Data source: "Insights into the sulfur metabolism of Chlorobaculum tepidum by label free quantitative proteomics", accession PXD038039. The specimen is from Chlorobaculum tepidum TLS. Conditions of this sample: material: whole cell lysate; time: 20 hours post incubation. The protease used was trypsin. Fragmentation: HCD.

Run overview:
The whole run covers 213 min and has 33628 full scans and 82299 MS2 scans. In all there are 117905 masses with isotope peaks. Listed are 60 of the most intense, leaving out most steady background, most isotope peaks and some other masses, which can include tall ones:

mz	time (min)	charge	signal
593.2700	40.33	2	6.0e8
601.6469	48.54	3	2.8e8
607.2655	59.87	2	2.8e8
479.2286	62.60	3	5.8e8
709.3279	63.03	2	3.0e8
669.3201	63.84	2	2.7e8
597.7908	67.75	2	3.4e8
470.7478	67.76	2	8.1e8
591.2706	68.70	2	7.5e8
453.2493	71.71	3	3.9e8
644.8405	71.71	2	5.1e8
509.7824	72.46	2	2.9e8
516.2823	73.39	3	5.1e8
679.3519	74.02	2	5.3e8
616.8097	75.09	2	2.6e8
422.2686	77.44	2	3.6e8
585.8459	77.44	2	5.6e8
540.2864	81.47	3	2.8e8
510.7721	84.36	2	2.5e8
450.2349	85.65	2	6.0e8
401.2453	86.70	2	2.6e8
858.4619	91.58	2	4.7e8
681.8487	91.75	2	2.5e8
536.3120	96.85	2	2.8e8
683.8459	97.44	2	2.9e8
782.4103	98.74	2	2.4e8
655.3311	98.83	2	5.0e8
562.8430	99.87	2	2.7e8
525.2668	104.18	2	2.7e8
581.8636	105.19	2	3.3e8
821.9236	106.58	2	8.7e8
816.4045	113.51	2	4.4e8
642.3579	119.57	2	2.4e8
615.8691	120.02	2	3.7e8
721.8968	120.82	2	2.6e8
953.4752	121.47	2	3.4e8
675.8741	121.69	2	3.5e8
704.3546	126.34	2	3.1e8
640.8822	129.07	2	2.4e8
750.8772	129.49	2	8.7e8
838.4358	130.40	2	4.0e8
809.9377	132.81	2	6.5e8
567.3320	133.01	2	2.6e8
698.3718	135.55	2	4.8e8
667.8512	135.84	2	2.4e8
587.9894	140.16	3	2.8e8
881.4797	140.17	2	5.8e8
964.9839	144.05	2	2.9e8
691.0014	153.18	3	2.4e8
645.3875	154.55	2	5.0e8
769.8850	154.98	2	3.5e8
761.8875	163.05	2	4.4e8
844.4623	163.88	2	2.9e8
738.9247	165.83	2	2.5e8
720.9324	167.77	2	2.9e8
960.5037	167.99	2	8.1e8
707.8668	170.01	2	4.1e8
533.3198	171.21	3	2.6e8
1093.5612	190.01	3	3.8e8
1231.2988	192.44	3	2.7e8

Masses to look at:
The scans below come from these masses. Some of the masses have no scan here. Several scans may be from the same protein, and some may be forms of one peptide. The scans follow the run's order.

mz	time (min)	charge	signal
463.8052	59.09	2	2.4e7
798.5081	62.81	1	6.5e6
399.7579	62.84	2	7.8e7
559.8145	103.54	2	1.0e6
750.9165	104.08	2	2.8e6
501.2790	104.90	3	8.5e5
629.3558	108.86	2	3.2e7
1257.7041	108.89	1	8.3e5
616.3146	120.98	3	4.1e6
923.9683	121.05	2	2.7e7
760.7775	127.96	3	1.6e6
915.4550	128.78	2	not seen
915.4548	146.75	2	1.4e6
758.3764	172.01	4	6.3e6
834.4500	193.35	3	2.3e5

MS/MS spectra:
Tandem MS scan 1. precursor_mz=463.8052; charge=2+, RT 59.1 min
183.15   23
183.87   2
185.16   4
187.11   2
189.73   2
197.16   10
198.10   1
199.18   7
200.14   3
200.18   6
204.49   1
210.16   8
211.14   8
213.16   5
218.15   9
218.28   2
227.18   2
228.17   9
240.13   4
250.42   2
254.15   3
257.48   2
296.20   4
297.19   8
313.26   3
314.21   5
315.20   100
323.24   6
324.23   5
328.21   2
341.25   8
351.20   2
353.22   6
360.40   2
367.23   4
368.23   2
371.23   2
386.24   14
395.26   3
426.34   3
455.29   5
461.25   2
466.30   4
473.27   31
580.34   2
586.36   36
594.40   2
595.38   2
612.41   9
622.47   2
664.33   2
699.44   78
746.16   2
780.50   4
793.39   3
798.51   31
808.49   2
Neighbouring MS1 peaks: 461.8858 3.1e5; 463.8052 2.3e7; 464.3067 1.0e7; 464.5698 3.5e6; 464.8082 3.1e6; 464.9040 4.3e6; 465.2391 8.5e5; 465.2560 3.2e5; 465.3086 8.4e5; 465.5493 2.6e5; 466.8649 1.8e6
Hits:
  KVIISAPAK (0.99)
Protein: Glyceraldehyde-3-phosphate dehydrogenase (gapA, Q8KCE2)
Explained peaks: {"185.16": "VI-CO internal", "199.18": "II-CO internal", "200.14": "y2-H2O", "200.18": "a2", "210.16": "b2-H2O", "211.14": "b2-NH3", "213.16": "VI internal", "218.15": "y2", "227.18": "II internal", "228.17": "b2", "240.13": "APA internal", "296.20": "IIS-H2O internal", "297.19": "y3-H2O", "313.26": "a3", "314.21": "IIS internal", "315.20": "y3", "323.24": "b3-H2O", "324.23": "b3-NH3", "341.25": "b3", "368.23": "y4-H2O", "386.24": "y4", "455.29": "precursor-NH3++", "473.27": "y5", "586.36": "y6", "594.40": "b6-H2O", "595.38": "b6-NH3", "612.41": "b6", "699.44": "y7", "780.50": "b8", "798.51": "y8"}

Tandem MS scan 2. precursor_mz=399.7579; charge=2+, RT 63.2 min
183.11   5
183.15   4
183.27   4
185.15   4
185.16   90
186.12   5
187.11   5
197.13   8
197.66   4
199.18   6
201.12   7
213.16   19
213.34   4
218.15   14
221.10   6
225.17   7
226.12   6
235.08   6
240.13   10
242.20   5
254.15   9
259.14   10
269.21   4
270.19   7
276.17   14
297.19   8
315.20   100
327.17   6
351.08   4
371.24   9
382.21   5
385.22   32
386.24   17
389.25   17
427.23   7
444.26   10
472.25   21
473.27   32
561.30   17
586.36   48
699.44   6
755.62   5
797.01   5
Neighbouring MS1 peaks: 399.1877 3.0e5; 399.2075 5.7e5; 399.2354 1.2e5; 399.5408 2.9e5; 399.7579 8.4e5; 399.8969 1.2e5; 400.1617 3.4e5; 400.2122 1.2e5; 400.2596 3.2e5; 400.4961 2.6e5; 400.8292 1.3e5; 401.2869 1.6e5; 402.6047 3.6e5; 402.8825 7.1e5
Relative to scan 1, this peptide measures about 128.09 Da lighter. Recurring here: scan 1's y2, y3, y4, y5, y6 and y7. Moved by the same mass: that scan's b3 to 213.16 (b2 here).
Hits:
  VIISAPAK (0.99)
Protein: Glyceraldehyde-3-phosphate dehydrogenase (gapA, Q8KCE2)
Explained peaks: {"185.16": "a2", "201.12": "y2-NH3", "213.16": "b2", "218.15": "y2", "240.13": "APA internal", "297.19": "y3-H2O", "315.20": "y3", "327.17": "SAPA internal", "386.24": "y4", "473.27": "y5", "586.36": "y6", "699.44": "y7"}
Further peaks fit a co-eluting peptide: RIDSYGDITR, charge 3, m/z 399.21; its peaks: b2 270.19, y2 276.17, b3 385.22, y3 389.25, b4 472.25, y5 561.30

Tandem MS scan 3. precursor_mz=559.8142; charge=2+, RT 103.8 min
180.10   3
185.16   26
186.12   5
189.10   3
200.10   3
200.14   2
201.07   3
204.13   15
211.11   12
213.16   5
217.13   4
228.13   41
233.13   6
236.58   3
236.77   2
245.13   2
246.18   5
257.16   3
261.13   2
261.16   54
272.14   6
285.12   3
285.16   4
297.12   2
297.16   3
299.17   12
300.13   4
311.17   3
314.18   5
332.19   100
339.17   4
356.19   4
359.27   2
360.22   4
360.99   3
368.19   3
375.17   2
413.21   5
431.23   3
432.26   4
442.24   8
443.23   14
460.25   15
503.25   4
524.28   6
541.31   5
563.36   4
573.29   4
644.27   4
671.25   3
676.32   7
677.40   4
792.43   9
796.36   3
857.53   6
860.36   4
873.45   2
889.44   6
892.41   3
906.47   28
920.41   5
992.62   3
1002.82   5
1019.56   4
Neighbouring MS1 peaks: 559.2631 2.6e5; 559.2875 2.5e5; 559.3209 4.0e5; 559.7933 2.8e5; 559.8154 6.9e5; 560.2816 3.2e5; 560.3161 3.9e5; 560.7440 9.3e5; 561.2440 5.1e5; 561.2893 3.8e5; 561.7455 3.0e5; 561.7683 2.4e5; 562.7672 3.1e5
Hits:
  VLNDNFGIVK (0.99)
Protein: Glyceraldehyde-3-phosphate dehydrogenase (gapA, Q8KCE2)
Explained peaks: {"185.16": "a2", "213.16": "b2", "246.18": "y2", "359.27": "y3", "563.36": "y5", "677.40": "y6", "792.43": "y7", "873.45": "b8", "889.44": "y8-NH3", "906.47": "y8", "1019.56": "y9"}

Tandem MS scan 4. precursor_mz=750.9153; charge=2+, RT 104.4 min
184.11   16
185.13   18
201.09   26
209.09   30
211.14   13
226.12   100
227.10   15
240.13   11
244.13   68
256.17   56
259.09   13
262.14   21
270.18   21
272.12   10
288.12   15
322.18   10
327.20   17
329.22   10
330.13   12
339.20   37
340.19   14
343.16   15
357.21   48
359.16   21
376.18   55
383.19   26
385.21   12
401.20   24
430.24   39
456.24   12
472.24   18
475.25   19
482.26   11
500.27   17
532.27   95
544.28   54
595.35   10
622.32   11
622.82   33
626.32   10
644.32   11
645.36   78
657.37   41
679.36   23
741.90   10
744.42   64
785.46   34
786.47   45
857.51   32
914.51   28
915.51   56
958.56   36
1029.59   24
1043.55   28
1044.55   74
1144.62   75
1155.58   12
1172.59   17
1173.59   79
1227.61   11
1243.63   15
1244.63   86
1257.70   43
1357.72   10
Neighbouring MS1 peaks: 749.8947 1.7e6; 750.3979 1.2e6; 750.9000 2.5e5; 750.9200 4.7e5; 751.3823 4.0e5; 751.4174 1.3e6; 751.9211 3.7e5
Hits:
  DKIDATIVIGVNDK (0.99)
Protein: Glyceraldehyde-3-phosphate dehydrogenase (gapA, Q8KCE2)
Explained peaks: {"226.12": "b2-H2O", "227.10": "b2-NH3", "244.13": "b2", "262.14": "y2", "270.18": "VIG internal", "288.12": "DAT internal", "329.22": "a3", "339.20": "b3-H2O", "340.19": "b3-NH3", "357.21": "b3", "359.16": "y3-NH3", "376.18": "y3", "401.20": "IDAT internal", "472.24": "b4", "475.25": "y4", "532.27": "y5", "626.32": "b6-H2O", "644.32": "b6", "645.36": "y6", "744.42": "y7", "857.51": "y8", "958.56": "y9", "1029.59": "y10", "1144.62": "y11", "1257.70": "y12"}

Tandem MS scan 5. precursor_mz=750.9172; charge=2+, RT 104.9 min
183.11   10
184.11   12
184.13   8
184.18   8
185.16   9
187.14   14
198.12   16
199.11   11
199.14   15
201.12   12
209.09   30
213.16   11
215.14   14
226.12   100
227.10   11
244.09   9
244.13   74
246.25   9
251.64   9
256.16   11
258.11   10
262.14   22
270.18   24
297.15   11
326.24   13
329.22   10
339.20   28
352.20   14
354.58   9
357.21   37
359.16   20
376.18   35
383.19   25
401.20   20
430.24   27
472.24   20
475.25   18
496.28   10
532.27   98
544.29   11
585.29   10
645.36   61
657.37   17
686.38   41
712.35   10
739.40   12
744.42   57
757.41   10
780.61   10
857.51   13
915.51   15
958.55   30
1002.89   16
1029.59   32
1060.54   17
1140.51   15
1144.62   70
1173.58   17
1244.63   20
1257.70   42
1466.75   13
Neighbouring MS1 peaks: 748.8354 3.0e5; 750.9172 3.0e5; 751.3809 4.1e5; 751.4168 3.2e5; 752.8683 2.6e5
Same precursor as scan 4. Recurring here: scan 4's y5, y6, y7, y8, y9, y10, y11 and y12.
Hits:
  DKIDATIVIGVNDK (0.99)
Protein: Glyceraldehyde-3-phosphate dehydrogenase (gapA, Q8KCE2)
Explained peaks: {"185.16": "IV-CO internal", "187.14": "TI-CO internal", "213.16": "IV internal", "215.14": "TI internal", "226.12": "b2-H2O", "227.10": "b2-NH3", "244.13": "b2", "262.14": "y2", "270.18": "VIG internal", "326.24": "IVI internal", "329.22": "a3", "339.20": "b3-H2O", "357.21": "b3", "359.16": "y3-NH3", "376.18": "y3", "401.20": "IDAT internal", "472.24": "b4", "475.25": "y4", "532.27": "y5", "645.36": "y6", "739.40": "b7-H2O", "744.42": "y7", "757.41": "b7", "857.51": "y8", "958.55": "y9", "1029.59": "y10", "1144.62": "y11", "1257.70": "y12"}

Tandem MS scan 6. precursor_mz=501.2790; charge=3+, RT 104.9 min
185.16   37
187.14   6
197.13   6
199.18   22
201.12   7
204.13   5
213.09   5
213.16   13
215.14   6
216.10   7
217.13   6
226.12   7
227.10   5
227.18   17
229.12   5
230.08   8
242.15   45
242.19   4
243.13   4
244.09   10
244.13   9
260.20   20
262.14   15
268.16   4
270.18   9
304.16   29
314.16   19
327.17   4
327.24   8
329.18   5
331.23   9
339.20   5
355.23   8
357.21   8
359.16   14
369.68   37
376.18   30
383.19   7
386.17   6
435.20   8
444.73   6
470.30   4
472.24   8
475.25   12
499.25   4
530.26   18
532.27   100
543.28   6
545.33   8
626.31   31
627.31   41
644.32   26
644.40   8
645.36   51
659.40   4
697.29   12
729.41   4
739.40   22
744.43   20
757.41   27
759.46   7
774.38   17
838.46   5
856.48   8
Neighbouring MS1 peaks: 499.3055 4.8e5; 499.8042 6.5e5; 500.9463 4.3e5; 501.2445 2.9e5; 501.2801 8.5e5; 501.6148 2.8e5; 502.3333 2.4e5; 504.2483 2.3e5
Hits:
  DKIDATIVIGVNDK with an M+1 precursor (0.99)
Protein: Glyceraldehyde-3-phosphate dehydrogenase (gapA, Q8KCE2)
Explained peaks: {"185.16": "IV-CO internal", "187.14": "TI-CO internal", "197.13": "TI-H2O internal", "201.12": "ID-CO internal", "213.16": "IV internal", "215.14": "TI internal", "226.12": "b2-H2O", "227.10": "b2-NH3", "229.12": "ID internal", "230.08": "ND internal", "242.19": "KI internal", "244.13": "b2", "262.14": "y2", "270.18": "VIG internal", "339.20": "b3-H2O", "357.21": "b3", "359.16": "y3-NH3", "376.18": "y3", "386.17": "GVND internal", "472.24": "b4", "475.25": "y4", "532.27": "y5", "543.28": "b5", "626.31": "b6-H2O", "644.32": "b6", "645.36": "y6", "729.41": "a7", "739.40": "b7-H2O", "744.43": "y7", "757.41": "b7", "838.46": "b8-H2O", "856.48": "b8"}

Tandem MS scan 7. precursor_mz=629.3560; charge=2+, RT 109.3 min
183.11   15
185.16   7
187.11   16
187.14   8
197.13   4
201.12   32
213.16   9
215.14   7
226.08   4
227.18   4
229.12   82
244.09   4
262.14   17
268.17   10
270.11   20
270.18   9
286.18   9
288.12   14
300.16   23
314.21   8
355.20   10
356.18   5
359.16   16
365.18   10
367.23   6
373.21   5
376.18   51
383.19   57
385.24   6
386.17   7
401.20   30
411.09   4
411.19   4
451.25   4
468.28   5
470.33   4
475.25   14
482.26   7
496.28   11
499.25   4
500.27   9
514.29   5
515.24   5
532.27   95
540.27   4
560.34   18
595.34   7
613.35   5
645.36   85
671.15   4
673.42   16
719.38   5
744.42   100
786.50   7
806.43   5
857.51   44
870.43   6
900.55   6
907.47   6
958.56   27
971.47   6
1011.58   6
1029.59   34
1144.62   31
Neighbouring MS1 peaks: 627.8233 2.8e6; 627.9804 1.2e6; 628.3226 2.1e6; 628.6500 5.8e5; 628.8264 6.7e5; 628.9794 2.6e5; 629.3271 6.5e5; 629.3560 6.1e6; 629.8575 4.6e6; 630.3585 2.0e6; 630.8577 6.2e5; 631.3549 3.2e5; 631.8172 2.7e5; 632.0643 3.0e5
Compared with scan 4, the neutral mass is about 243.12 Da lighter. Shared peaks include scan 4's y4, y5, y6, y7, y8, y9, y10 and y11. Moved by the same mass: that scan's b4 to 229.12 (b2 here), b6 to 401.20 (b4 here).
Hits:
  IDATIVIGVNDK (0.99)
Protein: Glyceraldehyde-3-phosphate dehydrogenase (gapA, Q8KCE2)
Explained peaks: {"185.16": "IV-CO internal", "187.14": "TI-CO internal", "197.13": "TI-H2O internal", "201.12": "a2", "213.16": "IV internal", "215.14": "TI internal", "229.12": "b2", "262.14": "y2", "268.17": "ATI-H2O internal", "270.11": "DAT-H2O internal", "270.18": "VIG internal", "286.18": "ATI internal", "288.12": "DAT internal", "300.16": "b3", "314.21": "TIV internal", "359.16": "y3-NH3", "373.21": "a4", "376.18": "y3", "383.19": "b4-H2O", "385.24": "ATIV internal", "386.17": "GVND internal", "401.20": "b4", "475.25": "y4", "496.28": "b5-H2O", "514.29": "b5", "515.24": "y5-NH3", "532.27": "y5", "595.34": "b6-H2O", "613.35": "b6", "645.36": "y6", "744.42": "y7", "857.51": "y8", "958.56": "y9", "1011.58": "y10-H2O", "1029.59": "y10", "1144.62": "y11"}
Further peaks fit a co-eluting peptide: LDENLIGGVTVK, charge 2, m/z 629.35; its peaks: y6 560.34, y7 673.42, y8 786.50, y9 900.55

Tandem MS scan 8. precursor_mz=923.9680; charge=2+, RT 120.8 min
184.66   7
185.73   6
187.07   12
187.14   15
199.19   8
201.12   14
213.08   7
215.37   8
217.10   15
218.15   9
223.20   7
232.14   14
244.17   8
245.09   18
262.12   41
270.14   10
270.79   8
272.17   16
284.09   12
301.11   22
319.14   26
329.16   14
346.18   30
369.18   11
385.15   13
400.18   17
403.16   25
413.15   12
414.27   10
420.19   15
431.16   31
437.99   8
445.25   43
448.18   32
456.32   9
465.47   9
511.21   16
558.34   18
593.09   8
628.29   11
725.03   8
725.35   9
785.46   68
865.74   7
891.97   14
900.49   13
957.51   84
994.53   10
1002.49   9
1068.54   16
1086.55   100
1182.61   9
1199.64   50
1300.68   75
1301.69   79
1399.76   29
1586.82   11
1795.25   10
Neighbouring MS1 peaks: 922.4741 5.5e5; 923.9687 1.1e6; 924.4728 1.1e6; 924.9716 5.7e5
Hits:
  FNGEVTIEGDNLIVNGR (0.99)
Protein: Glyceraldehyde-3-phosphate dehydrogenase (gapA, Q8KCE2)
Explained peaks: {"187.07": "GE internal", "201.12": "VT internal", "232.14": "y2", "245.09": "b2-NH3", "262.12": "b2", "301.11": "NGE internal", "319.14": "b3", "329.16": "y3-NH3", "346.18": "y3", "400.18": "NGEV internal", "420.19": "a4", "431.16": "b4-NH3", "445.25": "y4", "448.18": "b4", "558.34": "y5", "785.46": "y7", "900.49": "y8", "957.51": "y9", "1068.54": "y10-H2O", "1086.55": "y10", "1182.61": "y11-NH3", "1199.64": "y11", "1300.68": "y12", "1301.69": "y12 isotope", "1399.76": "y13"}

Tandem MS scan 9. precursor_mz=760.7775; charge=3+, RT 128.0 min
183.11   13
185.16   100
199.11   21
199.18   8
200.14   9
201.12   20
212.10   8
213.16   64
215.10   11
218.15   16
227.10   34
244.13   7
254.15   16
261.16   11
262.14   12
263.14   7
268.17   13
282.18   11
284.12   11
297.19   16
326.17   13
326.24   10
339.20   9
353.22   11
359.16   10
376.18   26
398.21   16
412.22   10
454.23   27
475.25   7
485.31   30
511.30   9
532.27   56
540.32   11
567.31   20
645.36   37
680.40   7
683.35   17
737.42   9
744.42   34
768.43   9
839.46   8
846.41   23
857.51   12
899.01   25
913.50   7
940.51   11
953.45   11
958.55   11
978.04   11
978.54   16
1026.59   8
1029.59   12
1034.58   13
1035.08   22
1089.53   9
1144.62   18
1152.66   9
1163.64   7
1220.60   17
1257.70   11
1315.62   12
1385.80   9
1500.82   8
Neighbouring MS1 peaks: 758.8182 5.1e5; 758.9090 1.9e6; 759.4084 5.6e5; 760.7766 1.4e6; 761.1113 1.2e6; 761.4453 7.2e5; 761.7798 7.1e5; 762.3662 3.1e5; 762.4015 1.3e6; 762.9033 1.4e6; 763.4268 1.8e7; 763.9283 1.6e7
Compared with scan 5, this peptide measures about 779.49 Da heavier. Shared peaks include scan 5's y5, y6, y7, y8, y9, y10, y11 and y12.
Hits:
  VIISAPAKDKIDATIVIGVNDK (0.99)
Protein: Glyceraldehyde-3-phosphate dehydrogenase (gapA, Q8KCE2)
Explained peaks: {"183.11": "IS-H2O internal", "185.16": "a2", "200.14": "AK internal", "201.12": "IS internal", "213.16": "b2", "244.13": "y2-H2O", "262.14": "y2", "297.19": "PAK internal", "326.24": "b3", "359.16": "y3-NH3", "376.18": "y3", "412.22": "PAKD internal", "475.25": "y4", "485.31": "KDKI internal", "532.27": "y5", "540.32": "PAKDK internal", "645.36": "y6", "744.42": "y7", "857.51": "y8", "899.01": "y17++", "958.55": "y9", "978.04": "y19++", "978.54": "y19++ isotope", "1029.59": "y10", "1034.58": "y20++", "1035.08": "y20++ isotope", "1144.62": "y11", "1257.70": "y12", "1385.80": "y13", "1500.82": "y14"}

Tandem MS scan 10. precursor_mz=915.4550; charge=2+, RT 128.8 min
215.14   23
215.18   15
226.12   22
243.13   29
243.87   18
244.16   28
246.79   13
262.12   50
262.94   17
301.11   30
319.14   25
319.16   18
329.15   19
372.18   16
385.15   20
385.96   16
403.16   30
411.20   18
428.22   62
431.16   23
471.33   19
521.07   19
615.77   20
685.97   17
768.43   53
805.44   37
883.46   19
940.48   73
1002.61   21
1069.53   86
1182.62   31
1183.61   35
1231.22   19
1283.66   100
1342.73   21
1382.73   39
Relative to scan 8, the neutral mass is about 17.03 Da lighter. Shared peaks include scan 8's b2 and b3. Shifted by that mass: scan 8's y3 to 329.15, y4 to 428.22, y7 to 768.43, y8 to 883.46, y9 to 940.48.
Hits:
  FNGEVTIEGDNLIVN(-17.03)GR (0.70)
Protein: Glyceraldehyde-3-phosphate dehydrogenase (gapA, Q8KCE2), if the peptide is right
Explained peaks: {"215.14": "TI internal", "243.13": "IE internal", "262.12": "b2", "301.11": "NGE internal", "319.14": "b3", "329.15": "y3", "411.20": "y4-NH3", "428.22": "y4", "431.16": "b4-NH3", "768.43": "y7", "883.46": "y8", "940.48": "y9", "1069.53": "y10", "1182.62": "y11", "1183.61": "y11 isotope", "1283.66": "y12", "1382.73": "y13"}

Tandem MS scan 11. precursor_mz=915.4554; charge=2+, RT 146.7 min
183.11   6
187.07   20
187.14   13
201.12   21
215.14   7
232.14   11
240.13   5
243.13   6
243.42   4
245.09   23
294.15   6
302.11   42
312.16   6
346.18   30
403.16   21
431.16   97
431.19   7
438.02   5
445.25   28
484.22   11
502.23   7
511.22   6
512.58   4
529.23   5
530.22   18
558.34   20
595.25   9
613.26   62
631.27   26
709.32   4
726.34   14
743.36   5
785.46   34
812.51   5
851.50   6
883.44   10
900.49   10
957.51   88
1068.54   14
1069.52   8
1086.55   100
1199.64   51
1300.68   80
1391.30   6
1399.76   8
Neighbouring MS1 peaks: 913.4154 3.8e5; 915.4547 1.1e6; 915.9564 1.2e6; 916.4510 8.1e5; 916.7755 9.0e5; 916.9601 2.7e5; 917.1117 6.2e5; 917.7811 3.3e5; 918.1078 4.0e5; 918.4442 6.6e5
Against scan 8, the neutral mass is about 17.03 Da lighter. Shared peaks include scan 8's y5, y7, y8, y9, y10, y11, y12 and y13. Shifted by that mass: that scan's b2 to 245.09, b3 to 302.11, b4 to 431.16.
Hits:
  FN(-17.03)GEVTIEGDNLIVNGR (0.75)
Protein: Glyceraldehyde-3-phosphate dehydrogenase (gapA, Q8KCE2), if the peptide is right
Explained peaks: {"183.11": "VT-H2O internal", "187.07": "GE internal", "187.14": "TI-CO internal", "201.12": "VT internal", "215.14": "TI internal", "232.14": "y2", "243.13": "IE internal", "245.09": "b2", "302.11": "b3", "346.18": "y3", "403.16": "a4", "431.16": "b4", "445.25": "y4", "502.23": "a5", "530.22": "b5", "558.34": "y5", "613.26": "b6-H2O", "631.27": "b6", "726.34": "b7-H2O", "785.46": "y7", "900.49": "y8", "957.51": "y9", "1068.54": "y10-H2O", "1069.52": "y10-NH3", "1086.55": "y10", "1199.64": "y11", "1300.68": "y12", "1399.76": "y13"}

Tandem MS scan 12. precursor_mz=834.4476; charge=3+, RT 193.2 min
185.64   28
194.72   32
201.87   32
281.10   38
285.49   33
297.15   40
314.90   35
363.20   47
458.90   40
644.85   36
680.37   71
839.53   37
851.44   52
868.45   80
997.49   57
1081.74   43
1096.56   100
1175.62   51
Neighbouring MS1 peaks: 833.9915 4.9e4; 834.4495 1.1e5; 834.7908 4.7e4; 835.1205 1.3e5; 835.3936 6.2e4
Hits:
  PAQLPWASLGATLVVESTGIFTSR (0.90)
Protein: Glyceraldehyde-3-phosphate dehydrogenase (gapA, Q8KCE2)
Explained peaks: {"297.15": "b3", "363.20": "y3", "680.37": "y6", "851.44": "b8", "868.45": "y8", "997.49": "y9", "1096.56": "y10", "1175.62": "b12-H2O"}

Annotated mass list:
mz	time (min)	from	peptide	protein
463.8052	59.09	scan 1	KVIISAPAK	gapA
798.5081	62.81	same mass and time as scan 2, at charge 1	VIISAPAK	gapA
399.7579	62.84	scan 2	VIISAPAK	gapA
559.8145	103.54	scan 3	VLNDNFGIVK	gapA
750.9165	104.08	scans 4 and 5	DKIDATIVIGVNDK	gapA
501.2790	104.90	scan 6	DKIDATIVIGVNDK with an M+1 precursor	gapA
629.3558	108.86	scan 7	IDATIVIGVNDK	gapA
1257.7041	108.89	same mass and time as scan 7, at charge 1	IDATIVIGVNDK	gapA
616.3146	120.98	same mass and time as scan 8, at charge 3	FNGEVTIEGDNLIVNGR	gapA
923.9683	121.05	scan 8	FNGEVTIEGDNLIVNGR	gapA
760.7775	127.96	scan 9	VIISAPAKDKIDATIVIGVNDK	gapA
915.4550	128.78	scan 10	FNGEVTIEGDNLIVN(-17.03)GR (uncertain)	gapA, if the peptide is right
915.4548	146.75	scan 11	FN(-17.03)GEVTIEGDNLIVNGR (uncertain)	gapA, if the peptide is right
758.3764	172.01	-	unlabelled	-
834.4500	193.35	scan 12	PAQLPWASLGATLVVESTGIFTSR	gapA

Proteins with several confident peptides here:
- Scans 1, 2, 3, 4, 5, 6, 7, 8, 9 and 12: 8 peptides of Glyceraldehyde-3-phosphate dehydrogenase (gapA, Q8KCE2). These scans cover residues 55-71, 81-104, 117-139 and 164-173 of its 334 residues. Scans 10 and 11 may belong here too.